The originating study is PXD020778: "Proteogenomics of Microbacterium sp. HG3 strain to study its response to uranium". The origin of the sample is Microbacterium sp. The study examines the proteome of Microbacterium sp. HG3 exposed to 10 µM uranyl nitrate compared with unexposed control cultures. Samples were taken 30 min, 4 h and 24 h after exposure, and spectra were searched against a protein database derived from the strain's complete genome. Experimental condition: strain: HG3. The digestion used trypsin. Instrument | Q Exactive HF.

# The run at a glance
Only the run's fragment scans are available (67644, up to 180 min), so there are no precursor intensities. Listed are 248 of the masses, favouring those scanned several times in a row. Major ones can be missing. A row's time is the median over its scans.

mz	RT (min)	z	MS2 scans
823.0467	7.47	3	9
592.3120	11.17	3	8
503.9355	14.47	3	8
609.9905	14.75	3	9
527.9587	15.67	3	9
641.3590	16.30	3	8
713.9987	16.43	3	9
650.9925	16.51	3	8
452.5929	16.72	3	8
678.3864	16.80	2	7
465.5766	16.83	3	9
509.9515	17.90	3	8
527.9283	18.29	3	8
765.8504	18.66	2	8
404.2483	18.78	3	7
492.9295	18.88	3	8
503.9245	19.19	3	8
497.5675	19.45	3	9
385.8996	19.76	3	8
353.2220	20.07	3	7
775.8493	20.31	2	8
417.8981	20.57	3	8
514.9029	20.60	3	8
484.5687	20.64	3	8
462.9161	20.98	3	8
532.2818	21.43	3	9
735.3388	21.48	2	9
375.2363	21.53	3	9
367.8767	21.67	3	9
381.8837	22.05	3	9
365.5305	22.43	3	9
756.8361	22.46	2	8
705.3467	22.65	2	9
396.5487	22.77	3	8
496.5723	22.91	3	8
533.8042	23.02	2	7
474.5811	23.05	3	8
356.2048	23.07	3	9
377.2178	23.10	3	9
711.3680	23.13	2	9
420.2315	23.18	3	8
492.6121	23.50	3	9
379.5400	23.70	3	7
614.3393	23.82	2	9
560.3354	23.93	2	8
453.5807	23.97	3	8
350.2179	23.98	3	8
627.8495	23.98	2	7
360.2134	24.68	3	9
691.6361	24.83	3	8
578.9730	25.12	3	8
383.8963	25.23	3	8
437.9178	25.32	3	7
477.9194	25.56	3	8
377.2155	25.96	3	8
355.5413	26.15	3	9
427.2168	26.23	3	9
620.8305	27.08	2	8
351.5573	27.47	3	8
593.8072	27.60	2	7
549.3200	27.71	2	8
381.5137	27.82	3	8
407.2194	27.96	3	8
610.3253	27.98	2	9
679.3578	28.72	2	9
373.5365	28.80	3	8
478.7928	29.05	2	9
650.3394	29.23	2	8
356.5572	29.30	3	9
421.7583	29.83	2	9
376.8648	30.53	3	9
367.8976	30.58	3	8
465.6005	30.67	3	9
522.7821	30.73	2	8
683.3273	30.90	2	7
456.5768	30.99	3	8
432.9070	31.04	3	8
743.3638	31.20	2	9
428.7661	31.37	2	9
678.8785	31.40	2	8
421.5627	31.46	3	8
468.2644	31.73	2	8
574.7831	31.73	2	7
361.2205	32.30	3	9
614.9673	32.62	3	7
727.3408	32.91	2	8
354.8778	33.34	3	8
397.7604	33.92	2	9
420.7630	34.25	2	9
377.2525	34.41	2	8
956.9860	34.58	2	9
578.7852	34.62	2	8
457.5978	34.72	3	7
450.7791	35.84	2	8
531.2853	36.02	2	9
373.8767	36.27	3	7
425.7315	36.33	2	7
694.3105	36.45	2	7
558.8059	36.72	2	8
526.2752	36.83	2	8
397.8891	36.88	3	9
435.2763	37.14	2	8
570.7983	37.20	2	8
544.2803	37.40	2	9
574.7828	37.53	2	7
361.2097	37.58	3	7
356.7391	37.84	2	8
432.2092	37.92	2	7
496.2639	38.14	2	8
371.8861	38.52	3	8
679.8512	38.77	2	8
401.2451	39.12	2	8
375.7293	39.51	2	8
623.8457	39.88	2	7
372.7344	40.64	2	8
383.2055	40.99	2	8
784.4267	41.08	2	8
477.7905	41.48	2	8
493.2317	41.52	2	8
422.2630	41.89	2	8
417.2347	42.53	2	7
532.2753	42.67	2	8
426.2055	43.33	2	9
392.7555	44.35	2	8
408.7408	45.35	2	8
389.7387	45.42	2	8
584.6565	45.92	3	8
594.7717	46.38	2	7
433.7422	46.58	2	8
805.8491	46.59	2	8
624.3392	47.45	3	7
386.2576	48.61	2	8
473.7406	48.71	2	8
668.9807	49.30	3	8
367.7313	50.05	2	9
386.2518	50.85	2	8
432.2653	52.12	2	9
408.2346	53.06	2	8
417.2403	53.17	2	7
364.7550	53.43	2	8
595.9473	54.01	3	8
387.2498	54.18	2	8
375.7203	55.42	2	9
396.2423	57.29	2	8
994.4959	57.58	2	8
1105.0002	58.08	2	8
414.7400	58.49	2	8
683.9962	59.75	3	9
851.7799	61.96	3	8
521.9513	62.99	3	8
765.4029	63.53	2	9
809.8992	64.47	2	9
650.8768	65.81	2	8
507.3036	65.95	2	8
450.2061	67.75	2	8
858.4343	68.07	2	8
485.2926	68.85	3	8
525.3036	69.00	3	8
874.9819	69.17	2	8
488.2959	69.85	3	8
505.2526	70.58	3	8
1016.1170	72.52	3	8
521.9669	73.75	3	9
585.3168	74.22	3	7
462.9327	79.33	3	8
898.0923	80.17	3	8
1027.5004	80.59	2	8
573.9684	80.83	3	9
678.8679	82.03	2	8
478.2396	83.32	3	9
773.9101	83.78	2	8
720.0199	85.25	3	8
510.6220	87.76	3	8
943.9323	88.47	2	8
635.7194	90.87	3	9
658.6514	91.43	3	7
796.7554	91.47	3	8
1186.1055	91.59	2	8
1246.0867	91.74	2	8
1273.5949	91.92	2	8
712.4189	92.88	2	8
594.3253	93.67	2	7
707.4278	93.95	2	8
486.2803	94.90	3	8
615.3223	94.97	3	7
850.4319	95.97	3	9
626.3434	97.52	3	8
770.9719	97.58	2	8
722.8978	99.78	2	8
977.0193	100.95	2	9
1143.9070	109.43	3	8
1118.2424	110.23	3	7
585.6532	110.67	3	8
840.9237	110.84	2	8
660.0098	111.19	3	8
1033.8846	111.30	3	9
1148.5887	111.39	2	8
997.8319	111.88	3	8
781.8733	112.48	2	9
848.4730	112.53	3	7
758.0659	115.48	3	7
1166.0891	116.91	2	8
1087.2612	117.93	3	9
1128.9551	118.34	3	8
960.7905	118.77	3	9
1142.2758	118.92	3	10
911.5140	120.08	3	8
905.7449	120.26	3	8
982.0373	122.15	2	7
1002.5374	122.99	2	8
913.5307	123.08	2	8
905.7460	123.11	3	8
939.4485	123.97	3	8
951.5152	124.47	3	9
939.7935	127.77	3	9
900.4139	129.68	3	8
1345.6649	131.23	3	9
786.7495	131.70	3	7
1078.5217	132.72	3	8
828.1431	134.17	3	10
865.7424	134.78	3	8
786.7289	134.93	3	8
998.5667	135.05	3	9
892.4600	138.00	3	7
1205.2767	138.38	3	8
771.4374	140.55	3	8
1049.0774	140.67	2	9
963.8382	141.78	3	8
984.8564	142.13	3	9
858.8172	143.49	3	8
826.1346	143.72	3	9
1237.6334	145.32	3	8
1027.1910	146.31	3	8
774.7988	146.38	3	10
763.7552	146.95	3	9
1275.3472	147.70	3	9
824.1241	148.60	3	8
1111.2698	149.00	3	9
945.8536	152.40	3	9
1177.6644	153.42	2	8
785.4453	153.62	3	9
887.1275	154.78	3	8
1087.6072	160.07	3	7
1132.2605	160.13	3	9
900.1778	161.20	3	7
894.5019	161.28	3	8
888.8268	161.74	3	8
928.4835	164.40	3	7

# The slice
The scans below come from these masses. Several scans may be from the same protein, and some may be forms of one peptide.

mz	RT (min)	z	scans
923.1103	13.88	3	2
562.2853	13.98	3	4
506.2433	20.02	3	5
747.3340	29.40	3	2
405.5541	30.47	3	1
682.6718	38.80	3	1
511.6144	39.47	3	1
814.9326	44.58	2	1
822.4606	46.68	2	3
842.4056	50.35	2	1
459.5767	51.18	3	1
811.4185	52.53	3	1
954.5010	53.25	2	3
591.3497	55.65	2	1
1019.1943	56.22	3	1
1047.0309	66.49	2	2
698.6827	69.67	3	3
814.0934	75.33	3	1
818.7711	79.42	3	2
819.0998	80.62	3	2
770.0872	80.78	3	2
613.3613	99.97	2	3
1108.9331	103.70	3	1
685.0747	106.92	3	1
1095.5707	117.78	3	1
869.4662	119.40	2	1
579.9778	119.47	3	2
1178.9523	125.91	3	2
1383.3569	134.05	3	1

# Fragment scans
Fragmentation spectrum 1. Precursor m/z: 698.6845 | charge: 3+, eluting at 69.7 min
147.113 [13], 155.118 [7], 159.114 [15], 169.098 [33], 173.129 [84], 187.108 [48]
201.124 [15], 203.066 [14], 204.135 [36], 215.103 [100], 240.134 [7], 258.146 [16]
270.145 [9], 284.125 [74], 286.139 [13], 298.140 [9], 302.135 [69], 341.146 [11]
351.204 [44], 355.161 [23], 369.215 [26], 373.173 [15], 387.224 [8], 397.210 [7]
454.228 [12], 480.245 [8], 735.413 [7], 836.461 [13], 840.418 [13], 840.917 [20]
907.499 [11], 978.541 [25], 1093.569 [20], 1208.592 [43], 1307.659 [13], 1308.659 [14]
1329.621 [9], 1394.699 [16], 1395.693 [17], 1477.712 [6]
Labelled peaks:
y1	147.113
int SI-CO	173.129
a2	187.108
int SI	201.124
int DS	203.066
y2	204.135
b2	215.103
int GLS-H2O	240.134
int GLS	258.146
b3-H2O	284.125
int IN[+0.9840]G	286.139
b3	302.135
y3	351.204
int SIN[+0.9840]G	373.173
b4-H2O	397.210
y4	480.245
y6	735.413
y7	836.461
y16++	840.418
y16++ iso1	840.917
y8	907.499
y9	978.541
y10	1093.569
y11	1208.592
y12	1307.659
y12 iso1	1308.659
y13	1394.699
y13 iso1	1395.693
Likeliest peptide: VDSIN[+0.9840]GLSVDDAATRVEFGK, probability 90%
Protein: Transcription termination factor Rho (rho, A0A4Y4B8I8, Microbacterium maritypicum)

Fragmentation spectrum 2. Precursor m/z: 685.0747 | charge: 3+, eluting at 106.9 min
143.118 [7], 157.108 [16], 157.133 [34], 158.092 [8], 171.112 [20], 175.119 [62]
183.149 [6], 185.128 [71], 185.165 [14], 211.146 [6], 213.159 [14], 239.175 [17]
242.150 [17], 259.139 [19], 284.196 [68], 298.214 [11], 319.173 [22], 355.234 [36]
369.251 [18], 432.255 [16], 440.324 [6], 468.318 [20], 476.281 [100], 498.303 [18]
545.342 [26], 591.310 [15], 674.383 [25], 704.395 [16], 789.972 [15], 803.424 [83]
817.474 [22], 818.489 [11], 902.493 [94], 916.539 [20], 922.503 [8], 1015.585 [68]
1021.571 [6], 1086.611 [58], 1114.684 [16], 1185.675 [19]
Labelled peaks:
y1-H2O	157.108
y1-NH3	158.092
y1	175.119
y2-NH3	259.139
int VVV	298.214
y4	476.281
b4	498.303
y5	591.310
y6	704.395
y7	817.474
y8	916.539
b8-NH3	922.503
b9-NH3	1021.571
y10	1114.684
Likeliest peptide: RLVELGRDVVVLLDSITR, probability 90%
Protein: Transcription termination factor Rho (rho, A0A4Y4B8I8, Microbacterium maritypicum)

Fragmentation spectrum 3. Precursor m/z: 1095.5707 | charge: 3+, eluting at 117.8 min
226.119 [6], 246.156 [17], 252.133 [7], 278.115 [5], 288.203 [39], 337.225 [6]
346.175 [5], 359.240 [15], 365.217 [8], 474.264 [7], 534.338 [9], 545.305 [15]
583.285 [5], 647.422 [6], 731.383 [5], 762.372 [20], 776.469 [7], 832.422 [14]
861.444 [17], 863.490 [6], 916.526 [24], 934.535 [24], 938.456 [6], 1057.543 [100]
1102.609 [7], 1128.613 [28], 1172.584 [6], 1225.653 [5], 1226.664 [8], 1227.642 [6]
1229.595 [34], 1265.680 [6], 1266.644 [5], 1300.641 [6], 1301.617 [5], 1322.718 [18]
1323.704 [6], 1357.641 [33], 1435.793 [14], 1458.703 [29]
Labelled peaks: none
Likeliest peptide: none found
Some peaks fit a peptide that may have been co-isolated: GILHLIESAPAYGIYNLTGAGDPQTWADIAR [z=3] - y2 246.156, y3 359.240, y4 474.264, b5 534.338, y5 545.305, b6 647.422, y6 731.383, b7 776.469, b9 934.535, y9 1057.543, y11 1229.595, b13 1322.718, y13 1357.641, b14 1435.793, y14 1458.703

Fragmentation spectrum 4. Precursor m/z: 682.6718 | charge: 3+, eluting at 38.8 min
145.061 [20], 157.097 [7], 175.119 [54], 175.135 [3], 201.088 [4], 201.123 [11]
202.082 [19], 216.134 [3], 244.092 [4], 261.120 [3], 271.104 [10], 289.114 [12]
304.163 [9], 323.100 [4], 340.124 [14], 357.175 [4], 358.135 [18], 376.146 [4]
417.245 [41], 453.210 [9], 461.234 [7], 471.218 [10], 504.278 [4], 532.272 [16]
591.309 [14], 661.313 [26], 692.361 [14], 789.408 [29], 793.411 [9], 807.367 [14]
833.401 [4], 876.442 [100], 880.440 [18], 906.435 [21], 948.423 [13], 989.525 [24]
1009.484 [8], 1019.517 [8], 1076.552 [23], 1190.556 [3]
Labelled peaks:
y1	175.119
y2	304.163
y3	417.245
y4	504.278
y5	591.309
y6	692.361
y7	793.411
b7-H2O	807.367
y8	880.440
b8-H2O	906.435
y9	1009.484
b9-H2O	1019.517
Likeliest peptide: EPSERPEVIESTTSSLER, probability 99%

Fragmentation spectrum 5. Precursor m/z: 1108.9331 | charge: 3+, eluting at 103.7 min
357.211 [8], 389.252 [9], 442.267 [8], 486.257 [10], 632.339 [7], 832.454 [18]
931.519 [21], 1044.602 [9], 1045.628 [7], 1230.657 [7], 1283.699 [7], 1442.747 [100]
Labelled peaks:
int KLD	357.211
y3	389.252
int AEKL	442.267
b5	486.257
y6	632.339
y8	832.454
y9	931.519
y10	1044.602
y12	1230.657
y24-NH3++	1283.699
y14	1442.747
Likeliest peptide: VIASDIAAEKLDTLKAELPDADIVTVAGDLTR with an M+1 precursor, probability 90%

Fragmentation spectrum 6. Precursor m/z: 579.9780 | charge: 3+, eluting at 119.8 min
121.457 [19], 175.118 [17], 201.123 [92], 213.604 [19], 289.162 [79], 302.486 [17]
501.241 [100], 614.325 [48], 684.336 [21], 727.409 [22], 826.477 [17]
Labelled peaks:
y1	175.118
a2	201.123
y3	289.162
y5	501.241
y6	614.325
y7	727.409
y8	826.477
Likeliest peptide: DLPADAVMVVLLPDGGR, probability 90%

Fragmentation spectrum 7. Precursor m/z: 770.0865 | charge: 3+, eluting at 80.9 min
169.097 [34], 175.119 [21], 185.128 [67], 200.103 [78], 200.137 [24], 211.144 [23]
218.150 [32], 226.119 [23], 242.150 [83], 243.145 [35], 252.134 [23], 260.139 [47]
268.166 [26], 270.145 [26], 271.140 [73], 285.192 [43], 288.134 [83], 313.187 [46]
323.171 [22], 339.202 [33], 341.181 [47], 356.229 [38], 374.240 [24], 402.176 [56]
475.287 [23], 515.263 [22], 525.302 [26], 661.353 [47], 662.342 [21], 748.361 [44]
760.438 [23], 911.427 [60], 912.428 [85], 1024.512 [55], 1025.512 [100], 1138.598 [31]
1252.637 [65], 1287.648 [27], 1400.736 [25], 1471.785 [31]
Labelled peaks:
b2	185.128
int AGA	200.103
y2-H2O	200.137
y2	218.150
b3	242.150
int PAT-H2O	252.134
int PAT	270.145
int AGAA	271.140
a4	285.192
b4	313.187
int APAT	341.181
y4-H2O	356.229
y4	374.240
y5	475.287
int PATALA	525.302
y7	760.438
y11	1287.648
y12	1400.736
y13	1471.785
Likeliest peptide: LAGAAPATALAINM[+31.9898]HLVWTGVAK, probability 40%
Protein: Acyl-CoA dehydrogenase (RSA3_04410, A0A147FAH4, Microbacterium testaceum), if the peptide is right

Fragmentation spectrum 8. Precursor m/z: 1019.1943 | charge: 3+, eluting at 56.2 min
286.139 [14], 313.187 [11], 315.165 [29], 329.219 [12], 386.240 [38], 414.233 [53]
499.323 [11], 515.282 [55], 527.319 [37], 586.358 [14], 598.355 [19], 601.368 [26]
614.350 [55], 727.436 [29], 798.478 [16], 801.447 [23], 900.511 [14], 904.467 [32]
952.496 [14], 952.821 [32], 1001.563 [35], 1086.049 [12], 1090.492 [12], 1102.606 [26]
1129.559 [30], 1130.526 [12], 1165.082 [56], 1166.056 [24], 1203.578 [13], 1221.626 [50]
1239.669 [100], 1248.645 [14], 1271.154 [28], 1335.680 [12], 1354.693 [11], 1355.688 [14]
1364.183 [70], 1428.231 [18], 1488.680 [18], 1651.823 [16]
Labelled peaks:
int GEV	286.139
int KGE	315.165
b3	329.219
b4	386.240
int VKGE	414.233
b5	515.282
a6	586.358
y5	601.368
b6	614.350
b7	727.436
b8	798.478
y7	801.447
y8	900.511
y16++	904.467
y26+++	952.496
y9	1001.563
y19++	1086.049
y10	1102.606
y20++	1129.559
y21++	1165.082
y22++	1221.626
y11	1239.669
b12	1248.645
y23++	1271.154
y24++	1335.680
y12	1354.693
y12 iso1	1355.688
y25++	1364.183
y26++	1428.231
y15	1651.823
Likeliest peptide: TVKGEVIASTFDRPAEDHTTVAELAIER, probability 99%
Protein: Transcription termination factor Rho (rho, A0A4Y4B8I8, Microbacterium maritypicum)

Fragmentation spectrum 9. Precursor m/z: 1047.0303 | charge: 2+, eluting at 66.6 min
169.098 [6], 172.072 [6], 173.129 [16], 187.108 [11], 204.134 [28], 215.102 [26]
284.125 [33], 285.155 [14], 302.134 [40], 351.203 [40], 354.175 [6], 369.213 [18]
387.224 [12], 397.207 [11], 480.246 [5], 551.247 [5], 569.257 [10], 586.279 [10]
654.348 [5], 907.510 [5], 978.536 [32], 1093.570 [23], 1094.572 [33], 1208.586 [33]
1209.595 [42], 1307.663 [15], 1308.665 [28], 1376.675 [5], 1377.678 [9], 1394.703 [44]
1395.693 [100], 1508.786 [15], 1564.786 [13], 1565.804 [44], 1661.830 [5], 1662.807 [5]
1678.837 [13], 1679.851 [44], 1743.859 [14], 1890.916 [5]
Relative to scan 1, this peptide measures about 0.99 Da lighter. Recurring here: scan 1's y3, y4, y8, y9, y10, y11, y12 and y13.
Labelled peaks:
int NG	172.072
a2	187.108
y2	204.134
b2	215.102
b3-H2O	284.125
int ING	285.155
b3	302.134
y3	351.203
b4-H2O	397.207
y4	480.246
b6-NH3	569.257
b6	586.279
y8	907.510
y9	978.536
y10	1093.570
y11	1208.586
y11 iso1	1209.595
y12	1307.663
y13-H2O	1376.675
y13-NH3	1377.678
y13	1394.703
y15	1564.786
y16-NH3	1661.830
y16	1678.837
Likeliest peptide: VDSINGLSVDDAATRVEFGK, probability 99%
Protein: Transcription termination factor Rho (rho, A0A4Y4B8I8, Microbacterium maritypicum)

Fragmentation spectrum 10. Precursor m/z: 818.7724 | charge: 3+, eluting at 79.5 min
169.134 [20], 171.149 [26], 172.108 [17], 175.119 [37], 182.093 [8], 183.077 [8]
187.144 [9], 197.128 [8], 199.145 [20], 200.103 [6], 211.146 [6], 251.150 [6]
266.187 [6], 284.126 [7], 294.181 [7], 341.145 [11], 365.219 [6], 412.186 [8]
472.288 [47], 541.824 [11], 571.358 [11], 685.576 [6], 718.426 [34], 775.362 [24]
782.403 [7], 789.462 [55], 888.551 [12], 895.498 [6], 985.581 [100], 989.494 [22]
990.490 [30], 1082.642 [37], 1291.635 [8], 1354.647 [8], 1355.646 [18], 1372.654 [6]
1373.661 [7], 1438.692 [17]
Labelled peaks:
int PV-CO	169.134
a2	172.108
y1	175.119
b2-H2O	182.093
b2-NH3	183.077
int PV	197.128
b2	200.103
b3-NH3	284.126
int PPV	294.181
b4-NH3	341.145
int PPVA	365.219
b5-NH3	412.186
y4	472.288
y10++	541.824
y5	571.358
y6	718.426
b8-NH3	782.403
y7	789.462
b9-NH3	895.498
y9	985.581
y10	1082.642
b13-H2O	1354.647
b13-NH3	1355.646
b13	1372.654
b13 iso1	1373.661
Likeliest peptide: QATGAEKLLEEDSPPVAFVPTVR, probability 90%

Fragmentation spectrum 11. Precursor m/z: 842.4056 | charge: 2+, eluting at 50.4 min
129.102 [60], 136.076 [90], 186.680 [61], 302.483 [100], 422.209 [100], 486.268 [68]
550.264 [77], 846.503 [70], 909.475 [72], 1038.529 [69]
Labelled peaks:
y1-H2O	129.102
y3	422.209
y4-CH4SO	486.268
y4	550.264
y7	909.475
y8	1038.529
Likeliest peptide: ETNSNVEFLVQM[+15.9949]QK with an M+1 precursor, probability 75%; or ETN[+0.9840]SNVEFLVQM[+15.9949]QK, probability 10%; or ETNSN[+0.9840]VEFLVQM[+15.9949]QK, probability 5%
Protein: Transcription termination factor Rho (rho, A0A4Y4B8I8, Microbacterium maritypicum)

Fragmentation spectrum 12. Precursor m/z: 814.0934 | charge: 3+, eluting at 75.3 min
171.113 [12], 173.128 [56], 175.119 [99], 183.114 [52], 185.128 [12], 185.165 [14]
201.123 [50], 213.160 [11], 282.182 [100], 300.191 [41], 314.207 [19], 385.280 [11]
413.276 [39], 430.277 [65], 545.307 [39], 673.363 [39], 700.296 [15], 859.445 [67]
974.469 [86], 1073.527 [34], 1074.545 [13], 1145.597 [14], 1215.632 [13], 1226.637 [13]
Labelled peaks:
int AV	171.113
a2	173.128
y1	175.119
b2-H2O	183.114
int LA	185.128
int VL-CO	185.165
b2	201.123
int VL	213.160
b3-H2O	282.182
b3	300.191
int TVL	314.207
a4	385.280
b4	413.276
y4	430.277
y5	545.307
y6	673.363
y7	859.445
y8	974.469
Likeliest peptide: VTVLLAADRNGDAAVDWQDAAIR, probability 99%

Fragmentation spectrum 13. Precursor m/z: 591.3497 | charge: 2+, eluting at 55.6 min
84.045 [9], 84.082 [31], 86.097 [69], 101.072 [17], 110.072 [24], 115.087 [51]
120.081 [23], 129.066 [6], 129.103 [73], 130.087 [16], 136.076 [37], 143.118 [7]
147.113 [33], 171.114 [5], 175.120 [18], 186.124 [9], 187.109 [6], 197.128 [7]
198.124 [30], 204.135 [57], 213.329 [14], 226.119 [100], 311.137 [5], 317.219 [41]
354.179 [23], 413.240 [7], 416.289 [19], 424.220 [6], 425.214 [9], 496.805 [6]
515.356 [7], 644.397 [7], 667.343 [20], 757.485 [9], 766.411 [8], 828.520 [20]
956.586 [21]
Labelled peaks:
E-H2O immonium	84.045
K-NH3 immonium	84.082
L/I immonium	86.097
Q immonium	101.072
y1-H2O	129.103
y1-NH3	130.087
int LG-CO	143.118
y1	147.113
int LG	171.114
y2-H2O	186.124
y2-NH3	187.109
a2	198.124
y2	204.135
b2	226.119
y3	317.219
b3	354.179
int ALEV	413.240
y4	416.289
b4	425.214
y5	515.356
y6	644.397
b6	667.343
y7	757.485
b7	766.411
y8	828.520
y9	956.586
Likeliest peptide: PQQALEVVLGK, probability 99%
Protein: a variant or close relative of Transcription termination factor Rho (rho, A0A4Y4B8I8, Microbacterium maritypicum)

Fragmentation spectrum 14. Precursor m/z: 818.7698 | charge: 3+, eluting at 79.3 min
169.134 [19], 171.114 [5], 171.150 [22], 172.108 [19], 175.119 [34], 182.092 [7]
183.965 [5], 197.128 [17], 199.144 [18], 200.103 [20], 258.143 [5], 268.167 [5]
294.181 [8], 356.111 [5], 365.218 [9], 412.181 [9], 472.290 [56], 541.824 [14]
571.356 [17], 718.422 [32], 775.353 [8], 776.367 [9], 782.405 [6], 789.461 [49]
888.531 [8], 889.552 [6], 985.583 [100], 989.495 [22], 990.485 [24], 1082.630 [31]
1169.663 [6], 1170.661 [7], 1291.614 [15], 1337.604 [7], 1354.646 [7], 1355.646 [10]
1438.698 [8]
Same precursor as scan 10 and at about the same time. Shared peaks include that scan's y1, y4, y5, y6, y7, y9, y10 and y10++.
Labelled peaks:
int PV-CO	169.134
int VA	171.114
a2	172.108
y1	175.119
b2-H2O	182.092
int PV	197.128
b2	200.103
int EK	258.143
int PVA	268.167
int PPV	294.181
int PPVA	365.218
b5-NH3	412.181
y4	472.290
y10++	541.824
y5	571.356
y6	718.422
b8-NH3	782.405
y7	789.461
y8	888.531
y9	985.583
y10	1082.630
y11	1169.663
y11 iso1	1170.661
b13-H2O	1354.646
b13-NH3	1355.646
Likeliest peptide: QATGAEKLLEEDSPPVAFVPTVR, probability 90%

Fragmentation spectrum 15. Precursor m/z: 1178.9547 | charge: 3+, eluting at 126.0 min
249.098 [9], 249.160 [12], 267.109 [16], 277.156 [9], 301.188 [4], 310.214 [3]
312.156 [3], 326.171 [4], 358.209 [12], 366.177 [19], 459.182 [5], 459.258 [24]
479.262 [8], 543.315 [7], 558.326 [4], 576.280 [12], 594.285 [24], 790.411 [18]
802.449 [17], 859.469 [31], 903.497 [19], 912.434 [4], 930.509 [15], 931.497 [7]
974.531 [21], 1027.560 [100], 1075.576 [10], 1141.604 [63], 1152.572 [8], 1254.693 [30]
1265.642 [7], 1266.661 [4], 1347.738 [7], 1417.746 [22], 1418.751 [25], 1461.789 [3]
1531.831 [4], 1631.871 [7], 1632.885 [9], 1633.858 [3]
Labelled peaks:
b2-H2O	249.098
int LY-CO	249.160
b2	267.109
int LY	277.156
y3	301.188
int PVL	310.214
int DPV	312.156
int IDP	326.171
y4	358.209
b3	366.177
y5	459.258
b4	479.262
y6	558.326
b5-H2O	576.280
b5	594.285
b7	790.411
y8	802.449
y9	859.469
b8	903.497
y10	930.509
b9	974.531
y11	1027.560
b10	1075.576
y12	1141.604
y13	1254.693
y14	1417.746
y14 iso1	1418.751
y16	1631.871
y16 iso1	1632.885
Likeliest peptide: EHVIDPVLATTGLDLDDVTLYINPAGPFVTGGPK, probability 99%

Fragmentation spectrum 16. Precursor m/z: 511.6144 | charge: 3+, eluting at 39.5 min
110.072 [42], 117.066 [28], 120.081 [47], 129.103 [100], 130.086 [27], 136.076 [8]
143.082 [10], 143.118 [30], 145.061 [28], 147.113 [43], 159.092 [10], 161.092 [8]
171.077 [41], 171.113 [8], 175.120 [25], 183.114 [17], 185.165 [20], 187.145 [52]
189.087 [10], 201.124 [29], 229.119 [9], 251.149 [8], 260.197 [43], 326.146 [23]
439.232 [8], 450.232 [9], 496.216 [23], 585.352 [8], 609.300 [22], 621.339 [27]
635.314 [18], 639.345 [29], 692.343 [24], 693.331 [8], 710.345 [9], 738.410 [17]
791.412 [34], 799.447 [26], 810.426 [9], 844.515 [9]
Labelled peaks:
F immonium	120.081
y1	175.120
y4	450.232
b5	585.352
y6	635.314
b7	799.447
Likeliest peptide: RIFPAVDVNASSTR, probability 90%
Protein: Transcription termination factor Rho (rho, A0A4Y4B8I8, Microbacterium maritypicum)

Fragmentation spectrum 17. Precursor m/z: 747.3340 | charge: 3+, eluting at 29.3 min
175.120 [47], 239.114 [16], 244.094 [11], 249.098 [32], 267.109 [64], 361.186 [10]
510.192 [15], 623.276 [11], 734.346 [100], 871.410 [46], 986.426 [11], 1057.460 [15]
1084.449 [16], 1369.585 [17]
Labelled peaks:
y1	175.120
a2	239.114
int EN	244.094
b2-H2O	249.098
b2	267.109
y3	361.186
b4	510.192
b5	623.276
y6	734.346
y7	871.410
y8	986.426
y9	1057.460
b10	1084.449
b13	1369.585
Likeliest peptide: HENEISGTTDVADHPEFADR, probability 99%

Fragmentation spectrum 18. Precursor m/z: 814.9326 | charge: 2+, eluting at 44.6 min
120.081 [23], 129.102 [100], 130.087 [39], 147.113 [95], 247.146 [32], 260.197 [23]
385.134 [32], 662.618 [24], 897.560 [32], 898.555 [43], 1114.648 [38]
Labelled peaks:
y1-H2O	129.102
y1-NH3	130.087
y1	147.113
y2	260.197
b4-H2O	385.134
y8	897.560
Likeliest peptide: ADSEITDPARAELLK, probability 60%

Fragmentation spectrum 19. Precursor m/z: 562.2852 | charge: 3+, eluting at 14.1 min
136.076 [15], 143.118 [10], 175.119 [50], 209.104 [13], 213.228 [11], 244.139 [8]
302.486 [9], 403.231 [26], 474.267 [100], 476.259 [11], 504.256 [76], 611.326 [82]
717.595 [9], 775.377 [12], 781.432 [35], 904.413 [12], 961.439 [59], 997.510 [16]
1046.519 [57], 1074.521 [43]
Labelled peaks:
Y immonium	136.076
y1	175.119
int HA	209.104
b2	244.139
y3	403.231
y4	474.267
a4	476.259
b4	504.256
y5	611.326
b7	775.377
y7	781.432
b8	904.413
b9	961.439
y9	997.510
b10	1074.521
Likeliest peptide: RSPYPSSEGIHAVER, probability 99%

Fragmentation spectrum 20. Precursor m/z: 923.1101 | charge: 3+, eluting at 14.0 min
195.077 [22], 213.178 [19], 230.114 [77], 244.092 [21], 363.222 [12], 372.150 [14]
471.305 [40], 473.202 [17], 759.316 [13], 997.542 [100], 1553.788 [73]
Labelled peaks:
b2	230.114
int NE	244.092
int QNE	372.150
y4	471.305
b4	473.202
b7	759.316
y10	997.542
y16	1553.788
Likeliest peptide: TQNEQSAPASEAPATSAEPTGEAAPARK, probability 60%

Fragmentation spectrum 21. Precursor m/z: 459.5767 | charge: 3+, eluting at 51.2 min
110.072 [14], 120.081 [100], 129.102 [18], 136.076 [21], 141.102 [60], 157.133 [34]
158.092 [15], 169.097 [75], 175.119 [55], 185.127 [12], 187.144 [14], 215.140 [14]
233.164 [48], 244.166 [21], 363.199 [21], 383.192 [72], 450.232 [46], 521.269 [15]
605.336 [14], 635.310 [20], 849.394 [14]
Against scan 16, the neutral mass is about 156.11 Da lighter. Shared peaks include scan 16's y1, y4 and y6.
Labelled peaks:
F immonium	120.081
int PA-CO	141.102
y1-NH3	158.092
int PA	169.097
y1	175.119
a2	233.164
y3	363.199
int PAVD	383.192
y4	450.232
y5	521.269
y6	635.310
Likeliest peptide: IFPAVDVNASSTR, probability 99%
Protein: Transcription termination factor Rho (rho, A0A4Y4B8I8, Microbacterium maritypicum)

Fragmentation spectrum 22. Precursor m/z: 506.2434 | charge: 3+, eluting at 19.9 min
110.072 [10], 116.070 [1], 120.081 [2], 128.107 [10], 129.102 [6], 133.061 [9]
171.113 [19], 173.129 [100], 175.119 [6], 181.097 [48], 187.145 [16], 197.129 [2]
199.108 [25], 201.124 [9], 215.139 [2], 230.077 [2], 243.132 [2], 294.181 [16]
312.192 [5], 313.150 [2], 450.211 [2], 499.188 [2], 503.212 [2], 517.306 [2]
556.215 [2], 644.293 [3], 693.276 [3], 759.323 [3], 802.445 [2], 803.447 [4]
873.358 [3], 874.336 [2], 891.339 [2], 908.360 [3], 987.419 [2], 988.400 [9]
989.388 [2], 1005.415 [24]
Labelled peaks:
H immonium	110.072
y1	133.061
int PT-CO	171.113
a2	173.129
int PT-H2O	181.097
int TL-CO	187.145
int TL-H2O	197.129
int PT	199.108
b2	201.124
int TL	215.139
y2-NH3	230.077
int IPT-H2O	294.181
int IPT	312.192
int PSGA	313.150
int PSGAH	450.211
y4	499.188
y10++	503.212
y5	556.215
y6	693.276
y9-NH3	891.339
y9	908.360
y10-H2O	987.419
y10-NH3	988.400
y10	1005.415
Likeliest peptide: SIPTLPSGAHGHDNN, probability 99%
Protein: Transcription termination factor Rho (rho, A0A4Y4B8I8, Microbacterium maritypicum)

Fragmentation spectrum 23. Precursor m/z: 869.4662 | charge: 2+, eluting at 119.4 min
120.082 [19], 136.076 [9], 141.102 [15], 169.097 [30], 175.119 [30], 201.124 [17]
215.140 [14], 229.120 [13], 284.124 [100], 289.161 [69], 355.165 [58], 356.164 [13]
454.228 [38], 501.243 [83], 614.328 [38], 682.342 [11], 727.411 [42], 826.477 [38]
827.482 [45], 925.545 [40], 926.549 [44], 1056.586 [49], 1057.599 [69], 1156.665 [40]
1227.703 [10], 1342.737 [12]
Same neutral mass as scan 6, in a different charge state and at about the same time. The peaks in common include that scan's y1, y3, y5, y6, y7 and y8.
Labelled peaks:
int PA-CO	141.102
int PA	169.097
y1	175.119
a2	201.124
b2	229.120
int PAD	284.124
y3	289.161
int PADAV	454.228
y5	501.243
y6	614.328
b7	682.342
y7	727.411
y8	826.477
y9	925.545
y9 iso1	926.549
y10	1056.586
Likeliest peptide: DLPADAVMVVLLPDGGR, probability 99%

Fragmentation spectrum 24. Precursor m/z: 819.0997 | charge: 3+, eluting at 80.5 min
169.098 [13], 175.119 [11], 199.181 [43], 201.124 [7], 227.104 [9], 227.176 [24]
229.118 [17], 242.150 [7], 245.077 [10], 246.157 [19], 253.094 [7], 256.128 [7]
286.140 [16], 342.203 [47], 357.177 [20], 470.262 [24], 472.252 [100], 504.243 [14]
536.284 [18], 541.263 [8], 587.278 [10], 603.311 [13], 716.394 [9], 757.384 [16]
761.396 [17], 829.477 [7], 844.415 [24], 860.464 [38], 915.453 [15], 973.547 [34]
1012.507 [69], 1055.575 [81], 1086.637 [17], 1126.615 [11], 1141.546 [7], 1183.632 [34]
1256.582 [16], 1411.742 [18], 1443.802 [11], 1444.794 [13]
Labelled peaks:
int PA	169.098
y1	175.119
int LD-CO	201.124
int EP	227.104
int LD	229.118
int DE	245.077
y2	246.157
int HD	253.094
int PAS	256.128
int GLD	286.140
y4	472.252
b5	536.284
int PASGLD	541.263
y5	587.278
y7	757.384
b7	761.396
y8	844.415
b8	860.464
y9	915.453
b9	973.547
y10	1012.507
b10	1086.637
y11	1141.546
y22-H2O++	1183.632
y12	1256.582
Likeliest peptide: ALVHDPQVLLLDEPASGLDPEAR, probability 99%
Looks chimeric with: LIDLGAPEIIVNNEK [z=2] - b2 227.176, b3 342.203, y4 504.243, y5 603.311, y6 716.394, y7 829.477, y9 1055.575, y10 1126.615, y13 1411.742

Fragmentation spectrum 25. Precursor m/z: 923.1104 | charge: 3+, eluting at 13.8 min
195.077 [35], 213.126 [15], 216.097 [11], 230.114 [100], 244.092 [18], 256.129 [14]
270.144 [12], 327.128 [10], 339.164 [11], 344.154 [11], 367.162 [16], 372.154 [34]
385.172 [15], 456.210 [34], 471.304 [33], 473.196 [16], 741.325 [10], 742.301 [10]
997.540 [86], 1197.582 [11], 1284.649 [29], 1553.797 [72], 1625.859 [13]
Labelled peaks:
int QS	216.097
b2	230.114
int NE	244.092
int SAP	256.129
int PAT	270.144
b3-NH3	327.128
b3	344.154
int PASE	385.172
int PASEA	456.210
y4	471.304
b4	473.196
b7-H2O	741.325
b7-NH3	742.301
y10	997.540
y13	1284.649
y16	1553.797
Likeliest peptide: TQNEQSAPASEAPATSAEPTGEAAPARK, probability 90%

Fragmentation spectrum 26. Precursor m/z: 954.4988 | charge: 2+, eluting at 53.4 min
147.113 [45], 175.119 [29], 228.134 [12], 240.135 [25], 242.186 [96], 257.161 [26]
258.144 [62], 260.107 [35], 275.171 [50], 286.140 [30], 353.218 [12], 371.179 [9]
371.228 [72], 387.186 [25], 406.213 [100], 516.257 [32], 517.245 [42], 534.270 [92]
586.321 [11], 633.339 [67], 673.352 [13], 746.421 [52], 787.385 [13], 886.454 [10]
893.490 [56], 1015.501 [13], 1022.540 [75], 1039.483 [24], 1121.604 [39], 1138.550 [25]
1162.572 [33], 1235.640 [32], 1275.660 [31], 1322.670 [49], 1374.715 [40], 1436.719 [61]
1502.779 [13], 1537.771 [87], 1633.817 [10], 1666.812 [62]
Labelled peaks:
y1	147.113
int VQ	228.134
b2	242.186
y2-H2O	257.161
y2-NH3	258.144
int QM	260.107
y2	275.171
b3-H2O	353.218
b3	371.228
y3	406.213
y4-H2O	516.257
y4-NH3	517.245
y4	534.270
b5	586.321
y5	633.339
b6	673.352
y6	746.421
b7	787.385
b8	886.454
y7	893.490
b9	1015.501
y8	1022.540
y9	1121.604
b10	1162.572
y10	1235.640
b11	1275.660
y11	1322.670
b12	1374.715
y12	1436.719
b13	1502.779
y13	1537.771
b14	1633.817
y14	1666.812
Likeliest peptide: LKETNSNVEFLVQMQK, probability 99%
Protein: Transcription termination factor Rho (rho, A0A4Y4B8I8, Microbacterium maritypicum)

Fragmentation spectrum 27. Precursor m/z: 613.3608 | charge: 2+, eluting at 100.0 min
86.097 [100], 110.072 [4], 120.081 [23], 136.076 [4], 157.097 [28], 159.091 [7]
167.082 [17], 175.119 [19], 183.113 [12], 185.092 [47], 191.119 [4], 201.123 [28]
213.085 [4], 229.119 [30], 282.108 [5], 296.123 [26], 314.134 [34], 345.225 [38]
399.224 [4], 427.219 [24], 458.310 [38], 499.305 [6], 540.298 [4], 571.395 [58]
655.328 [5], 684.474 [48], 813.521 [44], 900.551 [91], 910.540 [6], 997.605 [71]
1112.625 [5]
Labelled peaks:
L/I immonium	86.097
int PS-CO	157.097
int PS-H2O	167.082
y1	175.119
int PS	185.092
a2	201.123
int DP	213.085
b2	229.119
int PSE-H2O	296.123
int PSE	314.134
y3	345.225
int PSEI	427.219
y4	458.310
y9++	499.305
y5	571.395
b6	655.328
y6	684.474
y7	813.521
y8	900.551
y9	997.605
y10	1112.625
Likeliest peptide: IDPSEIILGLR, probability 99%
Protein: Phosphatidylglycerol--prolipoprotein diacylglyceryl transferase (lgt, A0AAJ5VE84, Microbacterium maritypicum)

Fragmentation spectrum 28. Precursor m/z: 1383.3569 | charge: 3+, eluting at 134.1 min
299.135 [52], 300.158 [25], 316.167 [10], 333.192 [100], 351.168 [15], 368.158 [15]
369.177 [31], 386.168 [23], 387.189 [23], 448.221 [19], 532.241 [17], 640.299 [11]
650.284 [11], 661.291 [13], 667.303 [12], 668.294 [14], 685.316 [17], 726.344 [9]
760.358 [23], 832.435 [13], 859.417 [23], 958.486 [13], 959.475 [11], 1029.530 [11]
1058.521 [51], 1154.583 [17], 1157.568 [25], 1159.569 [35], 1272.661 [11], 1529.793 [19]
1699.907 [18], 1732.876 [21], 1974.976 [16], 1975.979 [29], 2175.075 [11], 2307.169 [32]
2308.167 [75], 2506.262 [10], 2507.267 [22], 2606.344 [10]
Labelled peaks:
int PSN	299.135
b3	300.158
y2-NH3	316.167
y2	333.192
b4-H2O	369.177
int SPSN	386.168
b4	387.189
y3	448.221
int PTAFD	532.241
b7-H2O	667.303
b7-NH3	668.294
b7	685.316
int PERLDD	726.344
y6	832.435
y8	1058.521
y9	1159.569
y10	1272.661
y13	1529.793
y15	1699.907
y20	2307.169
y20 iso1	2308.167
y22	2506.262
y22 iso1	2507.267
Likeliest peptide: EAVSPSNPTAFDEVVVAQPSFFEGLGSLLTPERLDDWK, probability 90%

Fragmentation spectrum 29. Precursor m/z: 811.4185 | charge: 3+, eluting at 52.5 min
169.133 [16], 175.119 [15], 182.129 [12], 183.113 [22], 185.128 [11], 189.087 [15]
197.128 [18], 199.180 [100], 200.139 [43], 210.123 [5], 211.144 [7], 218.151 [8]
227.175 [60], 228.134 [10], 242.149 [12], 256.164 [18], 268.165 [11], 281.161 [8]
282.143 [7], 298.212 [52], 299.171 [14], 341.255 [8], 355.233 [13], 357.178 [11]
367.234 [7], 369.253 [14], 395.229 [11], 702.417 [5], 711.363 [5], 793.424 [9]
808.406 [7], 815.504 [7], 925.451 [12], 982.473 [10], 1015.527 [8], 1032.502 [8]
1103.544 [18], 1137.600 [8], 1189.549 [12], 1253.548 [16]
Labelled peaks:
y1	175.119
a2	199.180
b2	227.175
int AAV	242.149
int IAA	256.164
b3	298.212
a4	341.255
int IAAV	355.233
int AAVD	357.178
b4	369.253
y18++	982.473
y10	1137.600
Likeliest peptide: IIAAVDYAGHPADYDRLTATAAR with an M+1 precursor, probability 85%

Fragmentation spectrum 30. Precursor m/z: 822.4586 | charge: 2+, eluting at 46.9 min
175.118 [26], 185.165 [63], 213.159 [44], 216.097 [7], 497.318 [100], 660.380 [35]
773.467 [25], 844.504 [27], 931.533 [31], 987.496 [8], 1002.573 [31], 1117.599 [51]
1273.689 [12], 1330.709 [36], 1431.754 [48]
Labelled peaks:
y1	175.118
a2	185.165
b2	213.159
int TGG	216.097
y4	497.318
y5	660.380
y6	773.467
y7	844.504
y8	931.533
y9	1002.573
y10	1117.599
y12	1273.689
y13	1330.709
y14	1431.754
Likeliest peptide: VLTGGVDASALYPPKR, probability 99%
Protein: Transcription termination factor Rho (rho, A0A4Y4B8I8, Microbacterium maritypicum)

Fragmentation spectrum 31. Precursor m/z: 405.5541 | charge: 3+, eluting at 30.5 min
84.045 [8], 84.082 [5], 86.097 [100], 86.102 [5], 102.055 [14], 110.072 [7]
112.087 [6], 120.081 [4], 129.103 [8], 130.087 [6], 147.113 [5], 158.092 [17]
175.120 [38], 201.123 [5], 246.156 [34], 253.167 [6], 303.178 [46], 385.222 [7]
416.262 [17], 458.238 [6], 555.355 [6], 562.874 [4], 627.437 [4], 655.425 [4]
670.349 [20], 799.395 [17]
Labelled peaks:
E-H2O immonium	84.045
L/I immonium	86.097
E immonium	102.055
R-NH3 immonium	112.087
y1-NH3	158.092
y1	175.120
y2	246.156
b2-NH3	253.167
y3	303.178
b3	385.222
y4	416.262
b6	670.349
b7	799.395
Likeliest peptide: LRDLGDELGAR, probability 99%

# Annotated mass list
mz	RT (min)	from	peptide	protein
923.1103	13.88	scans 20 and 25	TQNEQSAPASEAPATSAEPTGEAAPARK	-
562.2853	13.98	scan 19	RSPYPSSEGIHAVER	-
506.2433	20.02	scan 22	SIPTLPSGAHGHDNN	rho
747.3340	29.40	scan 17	HENEISGTTDVADHPEFADR	-
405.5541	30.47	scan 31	LRDLGDELGAR	-
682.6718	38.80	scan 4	EPSERPEVIESTTSSLER	-
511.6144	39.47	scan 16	RIFPAVDVNASSTR	rho
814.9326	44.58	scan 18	ADSEITDPARAELLK (uncertain)	-
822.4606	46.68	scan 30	VLTGGVDASALYPPKR	rho
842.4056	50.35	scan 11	ETNSNVEFLVQM[+15.9949]QK with an M+1 precursor (uncertain)	rho
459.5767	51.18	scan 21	IFPAVDVNASSTR	rho
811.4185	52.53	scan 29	IIAAVDYAGHPADYDRLTATAAR with an M+1 precursor	-
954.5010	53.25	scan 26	LKETNSNVEFLVQMQK	rho
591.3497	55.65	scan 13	PQQALEVVLGK	a variant or close relative of rho
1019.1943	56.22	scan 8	TVKGEVIASTFDRPAEDHTTVAELAIER	rho
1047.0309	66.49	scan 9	VDSINGLSVDDAATRVEFGK	rho
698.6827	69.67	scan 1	VDSIN[+0.9840]GLSVDDAATRVEFGK	rho
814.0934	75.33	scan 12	VTVLLAADRNGDAAVDWQDAAIR	-
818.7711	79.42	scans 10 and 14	QATGAEKLLEEDSPPVAFVPTVR	-
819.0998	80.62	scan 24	ALVHDPQVLLLDEPASGLDPEAR	-
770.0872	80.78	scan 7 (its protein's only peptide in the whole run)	LAGAAPATALAINM[+31.9898]HLVWTGVAK (only a guess)	Acyl-CoA dehydrogenase (A0A147FAH4), if the peptide is right (rests on one peptide)
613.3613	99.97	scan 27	IDPSEIILGLR	lgt
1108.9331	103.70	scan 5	VIASDIAAEKLDTLKAELPDADIVTVAGDLTR with an M+1 precursor	-
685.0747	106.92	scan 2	RLVELGRDVVVLLDSITR	rho
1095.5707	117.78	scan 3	no label	-
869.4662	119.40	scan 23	DLPADAVMVVLLPDGGR	-
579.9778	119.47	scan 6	DLPADAVMVVLLPDGGR	-
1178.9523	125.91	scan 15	EHVIDPVLATTGLDLDDVTLYINPAGPFVTGGPK	-
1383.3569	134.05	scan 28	EAVSPSNPTAFDEVVVAQPSFFEGLGSLLTPERLDDWK	-

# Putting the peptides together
- Scans 1, 2, 8, 9, 11, 13, 16, 21, 22, 26 and 30: 10 peptides of Transcription termination factor Rho (rho, A0A4Y4B8I8, Microbacterium maritypicum) or of its close relatives.